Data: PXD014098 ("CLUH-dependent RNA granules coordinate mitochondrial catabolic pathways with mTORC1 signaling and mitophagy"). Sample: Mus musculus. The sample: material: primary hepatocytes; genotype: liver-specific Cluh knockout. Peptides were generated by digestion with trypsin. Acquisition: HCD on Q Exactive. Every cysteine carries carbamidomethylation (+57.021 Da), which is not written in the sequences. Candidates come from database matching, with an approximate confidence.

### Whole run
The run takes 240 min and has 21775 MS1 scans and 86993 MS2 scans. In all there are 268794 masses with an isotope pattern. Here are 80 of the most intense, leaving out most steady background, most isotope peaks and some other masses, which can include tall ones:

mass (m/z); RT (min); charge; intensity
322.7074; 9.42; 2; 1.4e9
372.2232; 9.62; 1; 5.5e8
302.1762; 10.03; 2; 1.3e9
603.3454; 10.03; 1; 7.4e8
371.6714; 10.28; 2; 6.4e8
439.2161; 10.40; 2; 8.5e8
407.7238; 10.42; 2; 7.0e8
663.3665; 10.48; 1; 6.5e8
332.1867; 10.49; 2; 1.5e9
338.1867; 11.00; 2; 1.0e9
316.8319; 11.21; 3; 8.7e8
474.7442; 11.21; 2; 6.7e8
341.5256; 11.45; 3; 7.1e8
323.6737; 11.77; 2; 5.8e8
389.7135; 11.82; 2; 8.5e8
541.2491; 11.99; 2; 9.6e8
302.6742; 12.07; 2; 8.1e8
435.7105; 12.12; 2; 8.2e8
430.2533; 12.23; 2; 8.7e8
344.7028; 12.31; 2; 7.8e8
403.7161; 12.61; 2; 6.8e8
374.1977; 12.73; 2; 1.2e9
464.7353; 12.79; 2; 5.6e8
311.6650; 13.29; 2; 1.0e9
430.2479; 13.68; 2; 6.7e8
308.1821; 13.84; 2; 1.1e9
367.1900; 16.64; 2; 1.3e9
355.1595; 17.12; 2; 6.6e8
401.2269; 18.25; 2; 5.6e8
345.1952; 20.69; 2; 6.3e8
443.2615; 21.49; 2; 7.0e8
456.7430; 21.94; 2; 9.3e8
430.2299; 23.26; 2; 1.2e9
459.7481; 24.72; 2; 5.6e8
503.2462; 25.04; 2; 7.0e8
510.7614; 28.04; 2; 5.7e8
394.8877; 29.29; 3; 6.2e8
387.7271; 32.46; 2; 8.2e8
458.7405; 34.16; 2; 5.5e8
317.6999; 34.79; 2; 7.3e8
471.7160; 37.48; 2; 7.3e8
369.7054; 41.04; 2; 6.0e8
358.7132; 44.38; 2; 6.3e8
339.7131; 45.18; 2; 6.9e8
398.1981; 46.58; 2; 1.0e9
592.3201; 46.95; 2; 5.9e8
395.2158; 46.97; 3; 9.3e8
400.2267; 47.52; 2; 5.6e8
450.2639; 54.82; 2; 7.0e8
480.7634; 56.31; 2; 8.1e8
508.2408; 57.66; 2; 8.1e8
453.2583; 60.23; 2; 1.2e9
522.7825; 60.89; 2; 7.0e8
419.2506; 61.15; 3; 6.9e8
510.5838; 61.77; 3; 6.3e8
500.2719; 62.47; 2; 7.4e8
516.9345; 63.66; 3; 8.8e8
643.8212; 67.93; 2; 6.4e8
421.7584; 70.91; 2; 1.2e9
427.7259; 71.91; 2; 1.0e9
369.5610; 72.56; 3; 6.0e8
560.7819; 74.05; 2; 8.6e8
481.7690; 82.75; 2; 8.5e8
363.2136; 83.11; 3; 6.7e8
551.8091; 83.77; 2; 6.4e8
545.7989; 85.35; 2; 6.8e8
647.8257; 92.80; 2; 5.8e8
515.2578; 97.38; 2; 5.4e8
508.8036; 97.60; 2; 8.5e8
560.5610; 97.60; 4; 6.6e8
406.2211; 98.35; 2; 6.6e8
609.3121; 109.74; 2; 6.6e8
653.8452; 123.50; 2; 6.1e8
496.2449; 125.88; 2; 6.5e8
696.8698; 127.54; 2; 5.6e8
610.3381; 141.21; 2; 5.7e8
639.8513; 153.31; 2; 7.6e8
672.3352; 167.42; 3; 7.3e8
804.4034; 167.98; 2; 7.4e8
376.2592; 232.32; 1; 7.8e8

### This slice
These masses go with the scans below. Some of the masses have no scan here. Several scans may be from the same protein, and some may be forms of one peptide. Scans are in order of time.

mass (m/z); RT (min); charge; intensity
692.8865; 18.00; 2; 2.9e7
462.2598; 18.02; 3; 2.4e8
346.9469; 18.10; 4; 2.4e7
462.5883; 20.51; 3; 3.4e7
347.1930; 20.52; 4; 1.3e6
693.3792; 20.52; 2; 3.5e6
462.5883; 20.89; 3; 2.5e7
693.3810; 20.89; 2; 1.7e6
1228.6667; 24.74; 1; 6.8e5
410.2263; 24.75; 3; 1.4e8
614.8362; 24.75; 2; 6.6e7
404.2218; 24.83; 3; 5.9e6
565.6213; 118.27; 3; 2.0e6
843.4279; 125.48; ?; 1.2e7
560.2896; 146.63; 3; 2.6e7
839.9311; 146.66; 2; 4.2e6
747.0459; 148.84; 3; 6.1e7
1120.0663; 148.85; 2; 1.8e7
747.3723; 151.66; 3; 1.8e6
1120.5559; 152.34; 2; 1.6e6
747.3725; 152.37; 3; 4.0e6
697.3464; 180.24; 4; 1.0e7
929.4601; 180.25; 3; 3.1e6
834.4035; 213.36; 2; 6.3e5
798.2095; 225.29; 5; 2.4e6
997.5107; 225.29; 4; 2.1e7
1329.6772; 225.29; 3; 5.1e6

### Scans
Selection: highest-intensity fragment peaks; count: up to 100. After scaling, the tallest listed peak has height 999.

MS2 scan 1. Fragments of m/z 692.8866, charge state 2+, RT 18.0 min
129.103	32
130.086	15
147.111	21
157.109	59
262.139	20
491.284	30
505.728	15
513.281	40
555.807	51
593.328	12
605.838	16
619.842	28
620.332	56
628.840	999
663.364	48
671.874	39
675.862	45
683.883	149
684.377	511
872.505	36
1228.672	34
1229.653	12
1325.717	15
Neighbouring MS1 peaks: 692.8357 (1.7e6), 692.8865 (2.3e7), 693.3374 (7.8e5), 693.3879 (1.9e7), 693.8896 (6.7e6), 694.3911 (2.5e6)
What each peak is:
129.103,y1-H2O
130.086,y1-NH3
147.111,y1
491.284,b8^2+
513.281,b4
555.807,b9^2+
605.838,y11-H2O^2+
619.842,b11^2+
683.883,prec-H2O^2+
684.377,prec-NH3^2+
872.505,y8
1228.672,y11
Putative IDs:
- RQVEIAQREGAK	90%

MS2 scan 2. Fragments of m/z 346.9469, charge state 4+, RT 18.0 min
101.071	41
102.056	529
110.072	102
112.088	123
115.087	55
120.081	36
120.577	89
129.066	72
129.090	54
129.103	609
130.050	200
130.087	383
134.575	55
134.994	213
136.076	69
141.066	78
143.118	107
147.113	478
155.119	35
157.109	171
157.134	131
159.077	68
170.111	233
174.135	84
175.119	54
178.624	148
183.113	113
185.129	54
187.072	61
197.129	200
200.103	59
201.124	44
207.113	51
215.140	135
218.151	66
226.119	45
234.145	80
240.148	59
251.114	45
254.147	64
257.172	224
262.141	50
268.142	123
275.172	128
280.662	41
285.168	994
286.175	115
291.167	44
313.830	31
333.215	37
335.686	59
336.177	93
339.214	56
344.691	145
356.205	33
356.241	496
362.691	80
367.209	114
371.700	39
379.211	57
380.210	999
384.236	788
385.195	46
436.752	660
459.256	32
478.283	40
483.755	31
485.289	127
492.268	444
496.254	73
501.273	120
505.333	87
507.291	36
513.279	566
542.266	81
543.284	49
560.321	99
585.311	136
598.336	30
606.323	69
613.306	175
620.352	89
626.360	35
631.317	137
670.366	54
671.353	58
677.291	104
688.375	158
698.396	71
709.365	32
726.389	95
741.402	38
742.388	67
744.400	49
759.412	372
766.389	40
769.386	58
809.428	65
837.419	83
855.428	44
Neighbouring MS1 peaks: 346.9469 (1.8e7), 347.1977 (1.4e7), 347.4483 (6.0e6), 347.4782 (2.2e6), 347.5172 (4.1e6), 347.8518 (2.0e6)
What each peak is:
101.071,Q immonium
102.056,E immonium
112.088,R-NH3 immonium
129.066,internal-GA
129.103,y1-H2O
130.087,y1-NH3
134.575,b2-NH3^2+
147.113,y1
157.134,internal-IA-CO
159.077,internal-EG-CO
185.129,internal-IA
187.072,internal-EG
200.103,internal-AQ
201.124,y2-NH3
218.151,y2
257.172,a2
268.142,b2-NH3
275.172,y3
280.662,y5^2+
285.168,b2
335.686,y6-H2O^2+
336.177,y6-NH3^2+
344.691,y6^2+
356.205,internal-AQR
356.241,a3
367.209,b3-NH3
371.700,y7-NH3^2+
380.210,y7^2+
384.236,b3
436.752,y8^2+
492.268,y9-H2O^2+
496.254,b4-NH3
501.273,y9^2+
513.279,b4
560.321,y5
606.323,y11-NH3^2+
626.360,b5
670.366,y6-H2O
671.353,y6-NH3
688.375,y6
741.402,y7-H2O
742.388,y7-NH3
759.412,y7
Putative IDs:
- RQVEIAQREGAK	99%

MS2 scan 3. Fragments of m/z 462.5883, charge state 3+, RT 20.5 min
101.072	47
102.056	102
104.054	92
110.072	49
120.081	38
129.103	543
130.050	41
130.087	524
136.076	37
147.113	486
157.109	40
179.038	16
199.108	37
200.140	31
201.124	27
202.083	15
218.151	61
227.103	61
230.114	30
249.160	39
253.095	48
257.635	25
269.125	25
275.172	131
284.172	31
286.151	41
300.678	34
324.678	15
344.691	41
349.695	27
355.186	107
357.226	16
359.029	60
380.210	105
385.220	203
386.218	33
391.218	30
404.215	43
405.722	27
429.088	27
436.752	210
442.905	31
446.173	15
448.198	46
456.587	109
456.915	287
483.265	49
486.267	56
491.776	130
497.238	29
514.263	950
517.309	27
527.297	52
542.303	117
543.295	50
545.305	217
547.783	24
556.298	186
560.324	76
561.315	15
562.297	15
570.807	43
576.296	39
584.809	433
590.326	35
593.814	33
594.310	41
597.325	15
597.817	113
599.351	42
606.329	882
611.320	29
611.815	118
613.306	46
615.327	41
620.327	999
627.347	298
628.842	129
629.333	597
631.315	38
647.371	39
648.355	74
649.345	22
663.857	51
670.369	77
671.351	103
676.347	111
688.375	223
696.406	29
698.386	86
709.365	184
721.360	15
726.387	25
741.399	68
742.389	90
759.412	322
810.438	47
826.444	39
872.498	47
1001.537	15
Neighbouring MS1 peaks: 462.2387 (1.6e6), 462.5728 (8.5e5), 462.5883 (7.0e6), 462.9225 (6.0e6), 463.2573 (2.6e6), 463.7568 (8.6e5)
Compared with scan 1, this peptide measures about 0.98 Da heavier. Recurring here: that scan's y1 and y8. Moved by the same mass, divided by the ion's charge: scan 1's b4 to 514.263, b8^2+ to 491.776, b9^2+ to 556.298, b11^2+ to 620.327.
What each peak is:
101.072,Q immonium
102.056,E immonium
129.103,y1-H2O
130.087,y1-NH3
147.113,y1
200.140,y2-H2O
201.124,y2-NH3
218.151,y2
257.635,b4^2+
269.125,b2-NH3
275.172,y3
286.151,b2
344.691,y6^2+
349.695,b6^2+
357.226,a3
380.210,y7^2+
385.220,b3
404.215,y4
436.752,y8^2+
456.587,prec-H2O^3+
456.915,prec-NH3^3+
483.265,b8-NH3^2+
486.267,a4
491.776,b8^2+
497.238,b4-NH3
514.263,b4
542.303,y5-H2O
543.295,y5-NH3
547.783,b9-NH3^2+
556.298,b9^2+
576.296,b10-NH3^2+
584.809,b10^2+
599.351,a5
606.329,y11-H2O^2+
611.320,b11-H2O^2+
611.815,b11-NH3^2+
615.327,y11^2+
620.327,b11^2+
627.347,b5
670.369,y6-H2O
671.351,y6-NH3
688.375,y6
698.386,b6
741.399,y7-H2O
742.389,y7-NH3
759.412,y7
826.444,b7
872.498,y8
1001.537,y9
Putative IDs:
- RQ[Deamidated]VEIAQREGAK	99%

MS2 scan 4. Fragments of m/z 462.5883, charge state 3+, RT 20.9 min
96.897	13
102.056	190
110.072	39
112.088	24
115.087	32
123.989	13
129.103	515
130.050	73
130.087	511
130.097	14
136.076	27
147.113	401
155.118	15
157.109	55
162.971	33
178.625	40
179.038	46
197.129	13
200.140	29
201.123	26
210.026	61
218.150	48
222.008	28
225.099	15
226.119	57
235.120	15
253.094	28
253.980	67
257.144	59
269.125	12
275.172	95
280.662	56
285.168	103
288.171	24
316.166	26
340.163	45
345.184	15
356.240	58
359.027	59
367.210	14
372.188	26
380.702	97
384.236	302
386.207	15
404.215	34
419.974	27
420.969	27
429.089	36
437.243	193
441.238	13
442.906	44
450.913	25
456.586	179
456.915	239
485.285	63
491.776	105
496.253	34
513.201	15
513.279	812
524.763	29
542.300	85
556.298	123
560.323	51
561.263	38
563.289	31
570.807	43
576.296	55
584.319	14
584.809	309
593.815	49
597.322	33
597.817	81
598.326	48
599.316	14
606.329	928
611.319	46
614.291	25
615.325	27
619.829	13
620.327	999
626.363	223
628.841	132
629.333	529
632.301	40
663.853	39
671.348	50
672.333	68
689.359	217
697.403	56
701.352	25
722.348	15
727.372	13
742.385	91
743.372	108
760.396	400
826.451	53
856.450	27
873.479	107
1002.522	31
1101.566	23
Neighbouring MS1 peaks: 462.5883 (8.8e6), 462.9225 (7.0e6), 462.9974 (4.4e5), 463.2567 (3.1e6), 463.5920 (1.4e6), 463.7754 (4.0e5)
The same precursor as scan 3 and at about the same time. A modification may sit on another residue here, which would move the fragments between the two sites. Shared peaks include that scan's b9^2+, b10^2+, b11^2+, y1, y2, y3, y4 and y11^2+.
What each peak is:
102.056,E immonium
112.088,R-NH3 immonium
129.103,y1-H2O
130.087,y1-NH3
147.113,y1
200.140,y2-H2O
201.123,y2-NH3
218.150,y2
257.144,b4^2+
275.172,y3
280.662,y5^2+
285.168,b2
345.184,y6^2+
356.240,a3
367.210,b3-NH3
372.188,y7-NH3^2+
380.702,y7^2+
384.236,b3
386.207,y4-H2O
404.215,y4
437.243,y8^2+
456.586,prec-H2O^3+
456.915,prec-NH3^3+
485.285,a4
491.776,b8^2+
496.253,b4-NH3
513.279,b4
542.300,y5-H2O
556.298,b9^2+
576.296,b10-NH3^2+
584.809,b10^2+
606.329,y11-H2O^2+
611.319,b11-H2O^2+
615.325,y11^2+
620.327,b11^2+
626.363,b5
671.348,y6-H2O
672.333,y6-NH3
689.359,y6
697.403,b6
742.385,y7-H2O
743.372,y7-NH3
760.396,y7
826.451,b7
856.450,y8-NH3
873.479,y8
1002.522,y9
Putative IDs:
- RQVEIAQ[Deamidated]REGAK	99%

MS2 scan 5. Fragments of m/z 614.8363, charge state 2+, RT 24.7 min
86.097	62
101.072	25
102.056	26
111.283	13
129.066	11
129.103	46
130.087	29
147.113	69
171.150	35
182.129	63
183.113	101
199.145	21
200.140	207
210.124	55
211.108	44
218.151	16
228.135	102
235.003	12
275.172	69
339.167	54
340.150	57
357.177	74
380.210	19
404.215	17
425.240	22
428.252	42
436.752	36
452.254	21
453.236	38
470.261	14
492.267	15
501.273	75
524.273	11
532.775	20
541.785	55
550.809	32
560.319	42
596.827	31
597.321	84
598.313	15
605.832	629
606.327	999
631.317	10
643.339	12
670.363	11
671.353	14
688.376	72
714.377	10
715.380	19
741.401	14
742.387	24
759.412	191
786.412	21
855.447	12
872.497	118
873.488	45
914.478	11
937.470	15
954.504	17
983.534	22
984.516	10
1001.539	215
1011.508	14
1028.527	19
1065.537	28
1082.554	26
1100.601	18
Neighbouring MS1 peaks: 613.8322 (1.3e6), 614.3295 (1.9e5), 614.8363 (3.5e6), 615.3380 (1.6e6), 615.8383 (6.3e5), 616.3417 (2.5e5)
Compared with scan 2, this peptide measures about 156.10 Da lighter. The peaks in common include scan 2's y2, y3, y5, y6, y7, y7^2+, y8^2+ and y9^2+. Shifted by that mass: that scan's b3 to 228.135 (b2 here), b4 to 357.177 (b3 here), b5 to 470.261 (b4 here).
What each peak is:
86.097,L/I immonium
101.072,a1
102.056,E immonium
129.066,internal-GA
129.103,y1-H2O
130.087,y1-NH3
147.113,y1
200.140,a2
210.124,b2-H2O
211.108,b2-NH3
218.151,y2
228.135,b2
275.172,y3
339.167,b3-H2O
340.150,b3-NH3
357.177,b3
380.210,y7^2+
404.215,y4
436.752,y8^2+
452.254,b4-H2O
453.236,b4-NH3
470.261,b4
492.267,y9-H2O^2+
501.273,y9^2+
524.273,b5-NH3
532.775,b10-H2O^2+
541.785,b10^2+
550.809,y10^2+
560.319,y5
605.832,prec-H2O^2+
606.327,prec-NH3^2+
670.363,y6-H2O
671.353,y6-NH3
688.376,y6
741.401,y7-H2O
742.387,y7-NH3
759.412,y7
872.497,y8
937.470,b8-NH3
954.504,b8
983.534,y9-H2O
984.516,y9-NH3
1001.539,y9
1065.537,b10-NH3
1082.554,b10
1100.601,y10
Putative IDs:
- QVEIAQREGAK	99%

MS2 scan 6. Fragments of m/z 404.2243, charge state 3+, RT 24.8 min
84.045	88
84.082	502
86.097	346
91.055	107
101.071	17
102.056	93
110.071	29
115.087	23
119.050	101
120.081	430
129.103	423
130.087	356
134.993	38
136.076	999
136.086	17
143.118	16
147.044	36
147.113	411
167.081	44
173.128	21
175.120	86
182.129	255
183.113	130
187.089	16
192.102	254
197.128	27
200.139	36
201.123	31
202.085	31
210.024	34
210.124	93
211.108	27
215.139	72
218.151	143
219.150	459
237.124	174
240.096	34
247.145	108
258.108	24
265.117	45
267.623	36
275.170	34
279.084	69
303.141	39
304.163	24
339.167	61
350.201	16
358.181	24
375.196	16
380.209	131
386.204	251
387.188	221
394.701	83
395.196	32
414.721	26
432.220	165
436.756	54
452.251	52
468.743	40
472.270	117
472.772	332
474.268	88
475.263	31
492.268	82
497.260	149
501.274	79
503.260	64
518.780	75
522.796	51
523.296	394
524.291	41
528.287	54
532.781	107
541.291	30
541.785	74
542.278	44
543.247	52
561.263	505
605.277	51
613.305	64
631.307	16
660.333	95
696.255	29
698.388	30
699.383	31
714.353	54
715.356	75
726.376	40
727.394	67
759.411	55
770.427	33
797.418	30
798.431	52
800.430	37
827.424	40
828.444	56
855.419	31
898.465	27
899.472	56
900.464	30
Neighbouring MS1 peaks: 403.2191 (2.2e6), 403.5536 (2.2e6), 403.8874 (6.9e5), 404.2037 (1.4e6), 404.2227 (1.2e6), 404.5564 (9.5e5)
Against scan 5, the neutral mass is about 18.01 Da lighter. Shared peaks include that scan's y1, y2, y3, y7, y7^2+ and y8^2+. Moved by the same mass, divided by the ion's charge: scan 5's b3 to 339.167, b4 to 452.251, b10^2+ to 532.781, y9^2+ to 492.268.
What each peak is:
84.045,E-H2O immonium
84.082,K-NH3 immonium
86.097,L/I immonium
101.071,a1
102.056,E immonium
129.103,y1-H2O
130.087,y1-NH3
147.113,y1
200.139,a2
201.123,y2-NH3
210.124,b2-H2O
211.108,b2-NH3
218.151,y2
240.096,internal-EGA-H2O
258.108,internal-EGA
275.170,y3
339.167,b3
380.209,y7^2+
386.204,y4-H2O
387.188,y4-NH3
436.756,y8^2+
452.251,b4
492.268,y9^2+
497.260,b9^2+
532.781,b10^2+
759.411,y7
Putative IDs:
- QVE[Dehydrated]IAQREGAK	90%

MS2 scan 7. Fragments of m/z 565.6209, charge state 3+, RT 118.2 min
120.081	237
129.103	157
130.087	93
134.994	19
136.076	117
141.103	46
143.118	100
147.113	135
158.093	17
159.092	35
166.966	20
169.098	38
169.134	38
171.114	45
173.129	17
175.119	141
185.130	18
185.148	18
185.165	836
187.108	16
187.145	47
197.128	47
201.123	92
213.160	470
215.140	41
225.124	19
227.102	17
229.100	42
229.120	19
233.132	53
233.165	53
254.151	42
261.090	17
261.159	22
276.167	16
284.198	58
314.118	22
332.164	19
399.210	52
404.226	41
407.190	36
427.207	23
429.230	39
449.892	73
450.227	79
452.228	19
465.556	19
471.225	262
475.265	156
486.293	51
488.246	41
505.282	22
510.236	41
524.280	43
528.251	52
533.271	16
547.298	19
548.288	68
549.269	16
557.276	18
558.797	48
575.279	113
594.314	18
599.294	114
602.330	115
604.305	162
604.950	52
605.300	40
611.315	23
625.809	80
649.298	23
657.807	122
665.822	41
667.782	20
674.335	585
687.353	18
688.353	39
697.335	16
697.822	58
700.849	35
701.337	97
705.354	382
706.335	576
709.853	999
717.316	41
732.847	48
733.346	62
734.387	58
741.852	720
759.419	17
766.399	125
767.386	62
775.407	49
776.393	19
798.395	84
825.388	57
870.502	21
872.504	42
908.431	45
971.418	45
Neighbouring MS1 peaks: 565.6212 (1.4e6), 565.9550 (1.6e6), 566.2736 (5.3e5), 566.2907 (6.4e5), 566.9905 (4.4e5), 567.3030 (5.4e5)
What each peak is:
120.081,F immonium
136.076,Y immonium
141.103,internal-AP-CO
158.093,y1-NH3
159.092,W immonium
169.098,internal-AP
175.119,y1
185.130,internal-IA
185.165,a2
213.160,b2
227.102,internal-PE
284.198,b3
452.228,y3
471.225,y10^3+
599.294,y4
625.809,y9-CH4SO^2+
649.298,y9-NH3^2+
657.807,y9^2+
674.335,y10-CH4SO^2+
697.335,y10-H2O^2+
697.822,y10-NH3^2+
706.335,y10^2+
709.853,y11-CH4SO^2+
732.847,y11-H2O^2+
733.346,y11-NH3^2+
741.852,y11^2+
766.399,y12-CH4SO^2+
798.395,y12^2+
825.388,y6
908.431,y7-CH4SO
Putative IDs:
- VIAPWRM[Oxidation]PEFYNR	99%

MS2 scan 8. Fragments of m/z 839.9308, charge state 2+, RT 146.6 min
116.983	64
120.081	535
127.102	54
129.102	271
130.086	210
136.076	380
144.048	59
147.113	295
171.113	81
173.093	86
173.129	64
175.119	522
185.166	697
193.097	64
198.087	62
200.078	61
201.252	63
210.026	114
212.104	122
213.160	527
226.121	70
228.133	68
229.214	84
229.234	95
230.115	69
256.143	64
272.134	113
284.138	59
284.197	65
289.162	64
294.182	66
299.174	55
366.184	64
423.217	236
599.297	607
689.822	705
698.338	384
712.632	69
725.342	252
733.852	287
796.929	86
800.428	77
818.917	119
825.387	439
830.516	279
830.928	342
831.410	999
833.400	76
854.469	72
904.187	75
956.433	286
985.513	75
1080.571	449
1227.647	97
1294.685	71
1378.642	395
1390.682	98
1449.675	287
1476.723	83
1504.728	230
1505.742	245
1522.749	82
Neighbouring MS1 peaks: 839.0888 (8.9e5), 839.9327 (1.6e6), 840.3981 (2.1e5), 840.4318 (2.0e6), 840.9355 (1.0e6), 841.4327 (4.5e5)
Compared with scan 7, the neutral mass is about 15.99 Da lighter. Recurring here: scan 7's b2, b3, y1, y4 and y6. Shifted by that mass, divided by the ion's charge: that scan's y10^2+ to 698.338, y11^2+ to 733.852.
What each peak is:
120.081,F immonium
136.076,Y immonium
175.119,y1
185.166,a2
213.160,b2
256.143,internal-PW-CO
272.134,y2-NH3
284.138,internal-PW
284.197,b3
289.162,y2
599.297,y4
689.822,y10-NH3^2+
698.338,y10^2+
725.342,y11-NH3^2+
733.852,y11^2+
825.387,y6
830.928,prec-H2O^2+
831.410,prec-NH3^2+
854.469,b7
956.433,y7
1080.571,b9
1227.647,b10
1378.642,y10-NH3
1390.682,b11
1449.675,y11-NH3
1504.728,b12
1505.742,b12 M+1
Putative IDs:
- VIAPWRMPEFYNR	99%

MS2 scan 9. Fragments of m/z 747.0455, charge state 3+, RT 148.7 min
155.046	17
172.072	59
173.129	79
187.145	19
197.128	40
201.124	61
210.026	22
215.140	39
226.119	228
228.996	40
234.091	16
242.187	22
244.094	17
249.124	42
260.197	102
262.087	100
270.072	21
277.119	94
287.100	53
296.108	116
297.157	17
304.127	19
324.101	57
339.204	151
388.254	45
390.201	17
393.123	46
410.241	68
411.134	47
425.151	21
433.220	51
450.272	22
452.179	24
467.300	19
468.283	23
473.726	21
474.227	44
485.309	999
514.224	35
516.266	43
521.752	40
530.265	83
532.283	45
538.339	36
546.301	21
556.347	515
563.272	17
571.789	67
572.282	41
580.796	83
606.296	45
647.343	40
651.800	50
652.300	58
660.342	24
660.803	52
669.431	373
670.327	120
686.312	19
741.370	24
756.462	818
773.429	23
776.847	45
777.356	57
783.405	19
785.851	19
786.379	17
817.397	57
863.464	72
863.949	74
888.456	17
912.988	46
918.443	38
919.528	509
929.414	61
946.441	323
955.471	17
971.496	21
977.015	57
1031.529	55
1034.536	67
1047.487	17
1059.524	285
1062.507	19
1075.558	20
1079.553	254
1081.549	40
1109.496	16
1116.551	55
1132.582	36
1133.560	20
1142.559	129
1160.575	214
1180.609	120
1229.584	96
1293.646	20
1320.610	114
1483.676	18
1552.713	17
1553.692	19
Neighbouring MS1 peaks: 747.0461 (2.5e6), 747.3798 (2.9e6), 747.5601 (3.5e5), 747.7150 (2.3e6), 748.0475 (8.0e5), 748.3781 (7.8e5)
What each peak is:
155.046,b2-NH3
172.072,b2
173.129,internal-SL-CO
187.145,internal-LT-CO
197.128,internal-LT-H2O
201.124,internal-SL
215.140,internal-LT
226.119,internal-PQ
234.091,internal-TC-CO
242.187,y2-H2O
244.094,internal-DQ
249.124,internal-FE-CO
260.197,y2
262.087,internal-TC
270.072,b3-NH3
277.119,internal-FE
287.100,b3
296.108,internal-CY-CO
297.157,internal-APQ
324.101,internal-CY
339.204,internal-PQI
388.254,y3
390.201,internal-FEL
393.123,internal-CYS-H2O
410.241,internal-LAPQ
411.134,internal-CYS
425.151,internal-TCY
433.220,internal-RFE
467.300,y4-H2O
468.283,y4-NH3
473.726,b8^2+
485.309,y4
514.224,b5
521.752,b9-NH3^2+
530.265,b9^2+
546.301,internal-RFEL
556.347,y5
571.789,b10-H2O^2+
572.282,b10-NH3^2+
580.796,b10^2+
647.343,y11^2+
651.800,b11-H2O^2+
652.300,b11-NH3^2+
660.803,b11^2+
669.431,y6
670.327,b6
741.370,prec-NH3^3+
756.462,y7
776.847,b13-H2O^2+
777.356,b13-H2O^2+ M+1
785.851,b13^2+
817.397,b7
863.464,y14^2+
912.988,y15^2+
918.443,a8
919.528,y8
929.414,b8-NH3
946.441,b8
977.015,y16^2+
1031.529,a9
1034.536,y17^2+
1059.524,b9
1079.553,y9
1132.582,a10
1142.559,b10-H2O
1160.575,b10
1180.609,y10
1320.610,b11
1483.676,b12
1552.713,b13-H2O
1553.692,b13-NH3
Putative IDs:
- GNDQVRFELTCYSLAPQIK	99%

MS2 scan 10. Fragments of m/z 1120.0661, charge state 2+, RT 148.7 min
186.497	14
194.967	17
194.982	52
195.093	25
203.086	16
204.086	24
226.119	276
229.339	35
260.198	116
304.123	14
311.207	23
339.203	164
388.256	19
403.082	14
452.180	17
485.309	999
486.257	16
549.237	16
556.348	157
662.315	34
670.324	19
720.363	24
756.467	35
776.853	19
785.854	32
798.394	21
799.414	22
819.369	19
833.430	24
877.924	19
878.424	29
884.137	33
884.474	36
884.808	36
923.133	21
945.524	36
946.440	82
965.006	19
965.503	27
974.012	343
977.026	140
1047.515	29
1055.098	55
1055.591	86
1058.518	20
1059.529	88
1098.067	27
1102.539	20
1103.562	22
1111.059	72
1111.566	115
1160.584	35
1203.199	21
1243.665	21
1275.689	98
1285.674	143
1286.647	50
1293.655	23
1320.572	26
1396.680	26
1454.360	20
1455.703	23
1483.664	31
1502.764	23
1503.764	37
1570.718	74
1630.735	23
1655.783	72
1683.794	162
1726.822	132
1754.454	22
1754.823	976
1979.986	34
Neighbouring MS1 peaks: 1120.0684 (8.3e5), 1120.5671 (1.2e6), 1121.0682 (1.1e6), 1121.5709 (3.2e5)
The same neutral mass as scan 9, in a different charge state and at about the same time. Recurring here: scan 9's b12, b13^2+, y2, y3, y4, y5, y7 and y16^2+.
What each peak is:
226.119,internal-PQ
260.198,y2
339.203,internal-PQI
388.256,y3
485.309,y4
556.348,y5
670.324,b6
756.467,y7
776.853,b13-H2O^2+
785.854,b13^2+
877.924,b15^2+
878.424,b15^2+ M+1
946.440,b8
977.026,y16^2+
1059.529,b9
1111.059,prec-H2O^2+
1111.566,prec-NH3^2+
1160.584,b10
1275.689,y11-H2O
1483.664,b12
1570.718,b13
1655.783,a14
1683.794,b14
1726.822,a15
1754.823,b15
Putative IDs:
- GNDQVRFELTCYSLAPQIK	99%

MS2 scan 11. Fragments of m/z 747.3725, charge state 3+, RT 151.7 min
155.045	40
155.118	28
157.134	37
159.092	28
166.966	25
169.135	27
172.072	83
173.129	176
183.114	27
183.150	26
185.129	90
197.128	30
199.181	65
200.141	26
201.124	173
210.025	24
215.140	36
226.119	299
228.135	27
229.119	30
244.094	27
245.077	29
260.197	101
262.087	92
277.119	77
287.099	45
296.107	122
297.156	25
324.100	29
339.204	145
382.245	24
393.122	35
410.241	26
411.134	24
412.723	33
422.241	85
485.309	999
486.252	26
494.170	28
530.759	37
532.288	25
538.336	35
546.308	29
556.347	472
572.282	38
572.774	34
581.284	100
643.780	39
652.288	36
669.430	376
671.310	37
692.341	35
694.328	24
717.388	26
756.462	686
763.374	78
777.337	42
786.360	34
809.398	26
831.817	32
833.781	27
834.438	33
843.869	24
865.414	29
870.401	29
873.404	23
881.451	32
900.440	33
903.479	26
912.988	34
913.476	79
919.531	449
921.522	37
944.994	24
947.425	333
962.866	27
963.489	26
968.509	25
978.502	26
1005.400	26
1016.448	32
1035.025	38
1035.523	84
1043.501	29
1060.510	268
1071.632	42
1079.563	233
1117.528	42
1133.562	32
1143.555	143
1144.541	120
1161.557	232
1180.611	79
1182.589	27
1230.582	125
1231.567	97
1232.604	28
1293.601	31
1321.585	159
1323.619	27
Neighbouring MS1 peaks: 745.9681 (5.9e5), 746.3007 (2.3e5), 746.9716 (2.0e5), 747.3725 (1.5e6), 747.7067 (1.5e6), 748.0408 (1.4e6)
Relative to scan 10, this peptide measures about 0.98 Da heavier. Shared peaks include scan 10's y2, y4, y5 and y7. Shifted by that mass: that scan's b6 to 671.310, b8 to 947.425, b9 to 1060.510, b10 to 1161.557.
What each peak is:
155.045,b2-NH3
157.134,internal-LA-CO
172.072,b2
173.129,internal-SL-CO
183.114,internal-SL-H2O
185.129,internal-LA
197.128,internal-LT-H2O
201.124,internal-SL
215.140,internal-LT
226.119,internal-PQ
229.119,internal-Q[Deamidated]V
245.077,internal-DQ[Deamidated]
260.197,y2
262.087,internal-TC
277.119,internal-FE
287.099,b3
296.107,internal-CY-CO
297.156,internal-APQ
324.100,internal-CY
339.204,internal-PQI
393.122,internal-CYS-H2O
410.241,internal-LAPQ
411.134,internal-CYS
485.309,y4
530.759,b9^2+
532.288,internal-Q[Deamidated]VRF
546.308,internal-RFEL
556.347,y5
572.282,b10-H2O^2+
572.774,b10-NH3^2+
581.284,b10^2+
652.288,b11-H2O^2+
669.430,y6
671.310,b6
756.462,y7
777.337,b13-H2O^2+
912.988,y15^2+
919.531,y8
947.425,b8
968.509,y16-H2O^2+
1035.025,y17^2+
1035.523,y17^2+ M+1
1060.510,b9
1079.563,y9
1133.562,a10
1143.555,b10-H2O
1161.557,b10
1180.611,y10
1293.601,a11
1321.585,b11
Putative IDs:
- GNDQ[Deamidated]VRFELTCYSLAPQIK	90%

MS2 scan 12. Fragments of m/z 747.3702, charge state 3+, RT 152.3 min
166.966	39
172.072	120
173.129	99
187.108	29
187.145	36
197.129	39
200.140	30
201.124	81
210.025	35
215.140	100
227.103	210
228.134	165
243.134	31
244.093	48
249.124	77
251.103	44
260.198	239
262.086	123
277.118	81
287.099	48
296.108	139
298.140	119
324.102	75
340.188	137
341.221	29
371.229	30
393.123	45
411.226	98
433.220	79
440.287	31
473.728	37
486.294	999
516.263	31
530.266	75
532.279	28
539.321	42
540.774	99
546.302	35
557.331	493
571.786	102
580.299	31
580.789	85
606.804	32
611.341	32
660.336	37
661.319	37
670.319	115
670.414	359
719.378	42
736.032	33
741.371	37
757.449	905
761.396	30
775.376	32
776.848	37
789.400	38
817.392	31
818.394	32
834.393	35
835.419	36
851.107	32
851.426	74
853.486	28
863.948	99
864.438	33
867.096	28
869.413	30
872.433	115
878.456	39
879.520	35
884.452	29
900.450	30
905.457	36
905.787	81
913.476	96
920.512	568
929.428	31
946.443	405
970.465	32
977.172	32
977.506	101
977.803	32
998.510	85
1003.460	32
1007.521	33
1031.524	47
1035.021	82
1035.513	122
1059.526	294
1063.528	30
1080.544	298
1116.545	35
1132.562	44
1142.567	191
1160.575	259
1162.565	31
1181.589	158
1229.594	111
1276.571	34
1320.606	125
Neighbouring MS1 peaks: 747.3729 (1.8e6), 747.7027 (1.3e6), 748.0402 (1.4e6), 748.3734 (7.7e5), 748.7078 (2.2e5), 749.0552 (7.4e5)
Same precursor as scan 11. A modification may sit on another residue here, which would move the fragments between the two sites. Shared peaks include that scan's b2, b3, y2 and y17^2+.
What each peak is:
172.072,b2
173.129,internal-SL-CO
187.145,internal-LT-CO
197.129,internal-LT-H2O
200.140,internal-QV-CO
201.124,internal-SL
215.140,internal-LT
227.103,internal-PQ[Deamidated]
228.134,internal-QV
243.134,internal-EL
244.093,internal-DQ
249.124,internal-FE-CO
251.103,internal-YS
260.198,y2
262.086,internal-TC
277.118,internal-FE
287.099,b3
296.108,internal-CY-CO
298.140,internal-APQ[Deamidated]
324.102,internal-CY
340.188,internal-PQ[Deamidated]I
371.229,y3-H2O
411.226,internal-LAPQ[Deamidated]
433.220,internal-RFE
473.728,b8^2+
486.294,y4
530.266,b9^2+
540.774,y9^2+
546.302,internal-RFEL
557.331,y5
571.786,b10-H2O^2+
580.789,b10^2+
670.414,y6
741.371,prec-H2O^3+
757.449,y7
776.848,b13-H2O^2+
789.400,a7
817.392,b7
818.394,b7 M+1
863.948,y14^2+
913.476,y15^2+
920.512,y8
946.443,b8
977.506,y16^2+
1031.524,a9
1035.021,y17^2+
1059.526,b9
1080.544,y9
1142.567,b10-H2O
1160.575,b10
1181.589,y10
1320.606,b11
Putative IDs:
- GNDQVRFELTCYSLAPQ[Deamidated]IK	98%

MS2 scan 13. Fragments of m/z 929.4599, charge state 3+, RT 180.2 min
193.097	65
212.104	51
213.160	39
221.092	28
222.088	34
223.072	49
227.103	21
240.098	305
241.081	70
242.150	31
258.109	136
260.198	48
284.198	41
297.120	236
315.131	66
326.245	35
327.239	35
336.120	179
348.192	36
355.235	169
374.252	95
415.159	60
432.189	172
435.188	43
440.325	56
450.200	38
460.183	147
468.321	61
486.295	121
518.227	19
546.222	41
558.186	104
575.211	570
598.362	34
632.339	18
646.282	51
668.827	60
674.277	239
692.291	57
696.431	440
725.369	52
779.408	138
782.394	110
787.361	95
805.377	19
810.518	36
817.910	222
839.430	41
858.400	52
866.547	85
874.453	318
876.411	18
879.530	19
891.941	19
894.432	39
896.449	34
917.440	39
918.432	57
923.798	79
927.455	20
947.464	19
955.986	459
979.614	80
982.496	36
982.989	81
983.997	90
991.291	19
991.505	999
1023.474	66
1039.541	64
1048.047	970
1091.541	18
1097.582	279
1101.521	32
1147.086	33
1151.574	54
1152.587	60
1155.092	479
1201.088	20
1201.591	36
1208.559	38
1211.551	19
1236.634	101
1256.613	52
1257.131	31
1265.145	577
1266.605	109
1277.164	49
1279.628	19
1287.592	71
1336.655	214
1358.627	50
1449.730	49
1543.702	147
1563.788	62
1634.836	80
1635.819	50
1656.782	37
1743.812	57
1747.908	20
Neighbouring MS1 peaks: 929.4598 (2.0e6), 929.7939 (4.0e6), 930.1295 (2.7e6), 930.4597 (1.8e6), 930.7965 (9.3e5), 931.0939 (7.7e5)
What each peak is:
193.097,internal-GY-CO
213.160,internal-VI
221.092,internal-GY
240.098,b2-H2O
241.081,b2-NH3
258.109,b2
284.198,internal-VIA
297.120,b3-H2O
315.131,b3
336.120,internal-GYD
348.192,internal-IAY
374.252,y3
435.188,internal-GYDV
460.183,b4-H2O
575.211,b5-H2O
632.339,y5
668.827,y11^2+
674.277,b6-H2O
692.291,b6
725.369,y12^2+
779.408,y6
782.394,y13^2+
787.361,b7-H2O
805.377,b7
817.910,y14^2+
858.400,b8-H2O
874.453,y15^2+
876.411,b8
894.432,y7
923.798,prec-NH3^3+
947.464,y16-NH3^2+
955.986,y16^2+
982.496,y17-H2O^2+
982.989,y17-NH3^2+
991.505,y17^2+
1023.474,y8
1039.541,y18-NH3^2+
1048.047,y18^2+
1097.582,y19^2+
1151.574,y9
1152.587,y9 M+1
1155.092,y20^2+
1236.634,y21^2+
1256.613,y22-NH3^2+
1265.145,y22^2+
1279.628,y10
1336.655,y11
1449.730,y12
1563.788,y13
1634.836,y14
1635.819,b15
1747.908,y15
Putative IDs:
- EQGYDVIAYLANIGQKEDFEEARK	99%

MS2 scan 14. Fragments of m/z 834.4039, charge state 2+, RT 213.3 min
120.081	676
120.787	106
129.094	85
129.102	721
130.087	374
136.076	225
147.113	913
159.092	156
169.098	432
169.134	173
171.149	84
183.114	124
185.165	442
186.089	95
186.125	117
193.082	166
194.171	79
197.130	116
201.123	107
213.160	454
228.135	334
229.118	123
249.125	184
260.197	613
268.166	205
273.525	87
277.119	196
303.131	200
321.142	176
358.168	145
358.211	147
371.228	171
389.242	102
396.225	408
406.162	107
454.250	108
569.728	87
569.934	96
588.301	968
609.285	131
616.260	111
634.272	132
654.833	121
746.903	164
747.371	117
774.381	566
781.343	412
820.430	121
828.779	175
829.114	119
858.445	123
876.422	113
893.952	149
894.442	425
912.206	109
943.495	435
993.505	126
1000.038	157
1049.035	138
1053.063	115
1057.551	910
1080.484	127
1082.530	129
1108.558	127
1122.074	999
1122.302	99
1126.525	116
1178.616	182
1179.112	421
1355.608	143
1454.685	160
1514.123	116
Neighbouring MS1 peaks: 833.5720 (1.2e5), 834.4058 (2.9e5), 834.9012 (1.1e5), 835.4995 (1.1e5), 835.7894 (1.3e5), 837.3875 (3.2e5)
What each peak is:
120.081,F immonium
159.092,W immonium
193.082,y2
249.125,a2
268.166,internal-PAV
277.119,b2
303.131,y3-H2O
321.142,y3
396.225,internal-PAVQ
406.162,internal-EEF
454.250,internal-WPAV
588.301,y6
616.260,b5-H2O
634.272,b5
774.381,y7
781.343,b6
876.422,b7-H2O
Putative IDs:
- EFVEEFIWPAVQSS	99%

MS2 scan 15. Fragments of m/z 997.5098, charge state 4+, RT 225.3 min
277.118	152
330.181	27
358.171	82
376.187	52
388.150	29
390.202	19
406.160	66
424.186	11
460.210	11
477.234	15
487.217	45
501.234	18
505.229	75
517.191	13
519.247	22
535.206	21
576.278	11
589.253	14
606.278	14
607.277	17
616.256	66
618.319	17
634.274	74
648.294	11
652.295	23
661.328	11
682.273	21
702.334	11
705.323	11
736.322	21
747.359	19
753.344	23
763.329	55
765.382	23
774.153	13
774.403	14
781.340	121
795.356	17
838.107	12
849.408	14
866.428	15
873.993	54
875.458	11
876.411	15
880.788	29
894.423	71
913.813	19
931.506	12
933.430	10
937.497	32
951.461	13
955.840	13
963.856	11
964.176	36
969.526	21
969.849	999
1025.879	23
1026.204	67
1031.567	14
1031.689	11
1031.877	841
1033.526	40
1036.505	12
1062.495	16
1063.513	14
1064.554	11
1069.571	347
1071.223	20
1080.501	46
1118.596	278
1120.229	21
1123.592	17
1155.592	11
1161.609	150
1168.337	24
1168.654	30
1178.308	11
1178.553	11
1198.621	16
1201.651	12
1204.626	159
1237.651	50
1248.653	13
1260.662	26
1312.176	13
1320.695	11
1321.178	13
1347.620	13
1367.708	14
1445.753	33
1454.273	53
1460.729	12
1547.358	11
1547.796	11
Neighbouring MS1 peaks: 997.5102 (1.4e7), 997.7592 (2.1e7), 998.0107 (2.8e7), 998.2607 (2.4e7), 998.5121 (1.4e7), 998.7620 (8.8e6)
Against scan 14, the neutral mass is about 2319.22 Da heavier. Recurring here: that scan's b2, b5 and b6.
What each peak is:
277.118,b2
358.171,b3-H2O
376.187,b3
388.150,internal-EEF-H2O
390.202,internal-EFI
406.160,internal-EEF
477.234,a4
487.217,b4-H2O
505.229,b4
519.247,internal-EEFI
606.278,a5
616.256,b5-H2O
634.274,b5
753.344,a6
763.329,b6-H2O
781.340,b6
838.107,y22^3+
866.428,a7
873.993,y15^2+
876.411,b7-H2O
880.788,y23^3+
894.423,b7
913.813,y24^3+
931.506,y16^2+
937.497,y25^3+
969.849,y26^3+
1031.877,y27^3+
1062.495,b8-H2O
1069.571,y28^3+
1080.501,b8
1118.596,y29^3+
1161.609,y30^3+
1201.651,y11
1204.626,y31^3+
1237.651,y32^3+
1312.176,y23-NH3^2+
1320.695,y23^2+
1445.753,y26-NH3^2+
1454.273,y26^2+
Putative IDs:
- EFVEEFIWPAVQSSALYEDRYLLGTSLARPCIAR	90%

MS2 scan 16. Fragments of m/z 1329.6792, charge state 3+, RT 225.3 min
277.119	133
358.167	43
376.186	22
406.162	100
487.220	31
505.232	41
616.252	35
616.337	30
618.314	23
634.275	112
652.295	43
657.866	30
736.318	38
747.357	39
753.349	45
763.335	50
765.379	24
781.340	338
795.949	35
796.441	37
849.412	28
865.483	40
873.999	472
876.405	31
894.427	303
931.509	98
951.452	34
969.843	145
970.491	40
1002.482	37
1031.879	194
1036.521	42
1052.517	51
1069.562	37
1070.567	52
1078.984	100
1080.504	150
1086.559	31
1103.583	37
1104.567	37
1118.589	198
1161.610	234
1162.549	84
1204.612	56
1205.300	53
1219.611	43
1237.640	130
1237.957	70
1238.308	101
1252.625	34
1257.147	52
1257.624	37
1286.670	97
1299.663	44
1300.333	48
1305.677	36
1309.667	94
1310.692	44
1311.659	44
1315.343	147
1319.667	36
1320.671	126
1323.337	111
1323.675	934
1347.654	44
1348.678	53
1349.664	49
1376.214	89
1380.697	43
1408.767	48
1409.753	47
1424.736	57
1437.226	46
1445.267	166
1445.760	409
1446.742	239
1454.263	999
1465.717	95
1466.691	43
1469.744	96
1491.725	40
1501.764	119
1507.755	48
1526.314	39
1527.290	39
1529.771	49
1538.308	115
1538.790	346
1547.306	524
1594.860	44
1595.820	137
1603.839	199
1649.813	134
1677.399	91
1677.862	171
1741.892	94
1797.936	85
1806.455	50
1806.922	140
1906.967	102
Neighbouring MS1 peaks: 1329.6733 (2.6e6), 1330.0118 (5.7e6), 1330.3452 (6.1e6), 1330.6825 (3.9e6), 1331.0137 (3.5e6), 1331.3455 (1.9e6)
The same neutral mass as scan 15, in a different charge state and at about the same time. Shared peaks include scan 15's b6, b7, b8, y15^2+, y16^2+, y23^2+, y26^2+ and y32^3+.
What each peak is:
277.119,b2
376.186,b3
406.162,internal-EEF
487.220,b4-H2O
505.232,b4
616.252,b5-H2O
634.275,b5
657.866,y12^2+
753.349,a6
763.335,b6-H2O
781.340,b6
795.949,y14^2+
865.483,y15-NH3^2+
873.999,y15^2+
876.405,b7-H2O
894.427,b7
931.509,y16^2+
1052.517,a8
1080.504,b8
1204.612,y21-NH3^2+
1237.640,y32^3+
1286.670,y33^3+
1311.659,y23-H2O^2+
1319.667,a11
1320.671,y23^2+
1323.675,prec-H2O^3+
1347.654,b11
1445.267,y26-H2O^2+
1445.760,y26-NH3^2+
1454.263,y26^2+
1507.755,b26-NH3^2+
1538.308,y27-H2O^2+
1538.790,y27-NH3^2+
1547.306,y27^2+
1594.860,y28-H2O^2+
1603.839,y28^2+
1649.813,b14
1677.399,y29^2+
1677.862,b29-NH3^2+
1741.892,y30^2+
1797.936,y31-NH3^2+
1806.455,y31^2+
1906.967,b33^2+
Putative IDs:
- EFVEEFIWPAVQSSALYEDRYLLGTSLARPCIAR	90%

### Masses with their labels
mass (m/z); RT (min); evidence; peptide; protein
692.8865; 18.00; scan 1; RQVEIAQREGAK; Ass1
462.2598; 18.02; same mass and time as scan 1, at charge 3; RQVEIAQREGAK; Ass1
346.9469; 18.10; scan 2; RQVEIAQREGAK; Ass1
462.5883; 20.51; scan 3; RQ[Deamidated]VEIAQREGAK; Ass1
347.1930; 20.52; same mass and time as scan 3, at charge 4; RQ[Deamidated]VEIAQREGAK; Ass1
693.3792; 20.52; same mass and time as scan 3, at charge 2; RQ[Deamidated]VEIAQREGAK; Ass1
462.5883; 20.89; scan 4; RQVEIAQ[Deamidated]REGAK; Ass1
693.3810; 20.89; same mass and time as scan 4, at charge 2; RQVEIAQ[Deamidated]REGAK; Ass1
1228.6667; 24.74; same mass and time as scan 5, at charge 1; QVEIAQREGAK; Ass1
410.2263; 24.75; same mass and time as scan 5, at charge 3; QVEIAQREGAK; Ass1
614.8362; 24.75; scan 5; QVEIAQREGAK; Ass1
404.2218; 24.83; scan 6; QVE[Dehydrated]IAQREGAK; Ass1
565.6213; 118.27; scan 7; VIAPWRM[Oxidation]PEFYNR; Ass1
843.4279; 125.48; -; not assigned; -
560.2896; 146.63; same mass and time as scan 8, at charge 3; VIAPWRMPEFYNR; Ass1
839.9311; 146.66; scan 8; VIAPWRMPEFYNR; Ass1
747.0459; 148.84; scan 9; GNDQVRFELTCYSLAPQIK; Ass1
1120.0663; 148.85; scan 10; GNDQVRFELTCYSLAPQIK; Ass1
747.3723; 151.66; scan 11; GNDQ[Deamidated]VRFELTCYSLAPQIK; Ass1
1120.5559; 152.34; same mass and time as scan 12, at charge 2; GNDQVRFELTCYSLAPQ[Deamidated]IK; Ass1
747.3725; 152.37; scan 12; GNDQVRFELTCYSLAPQ[Deamidated]IK; Ass1
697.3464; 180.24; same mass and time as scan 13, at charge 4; EQGYDVIAYLANIGQKEDFEEARK; Ass1
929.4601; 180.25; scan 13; EQGYDVIAYLANIGQKEDFEEARK; Ass1
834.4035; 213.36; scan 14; EFVEEFIWPAVQSS; Ass1
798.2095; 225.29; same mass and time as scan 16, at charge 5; EFVEEFIWPAVQSSALYEDRYLLGTSLARPCIAR; Ass1
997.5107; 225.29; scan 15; EFVEEFIWPAVQSSALYEDRYLLGTSLARPCIAR; Ass1
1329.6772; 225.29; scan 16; EFVEEFIWPAVQSSALYEDRYLLGTSLARPCIAR; Ass1

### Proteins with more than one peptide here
- Scans 1, 2, 3, 4, 5, 6, 7, 8, 9, 10, 11, 12, 13, 14, 15 and 16: 7 peptides of Argininosuccinate synthase (Ass1, P16460). These scans cover residues 26-49, 67-112 and 122-153 of its 412 residues.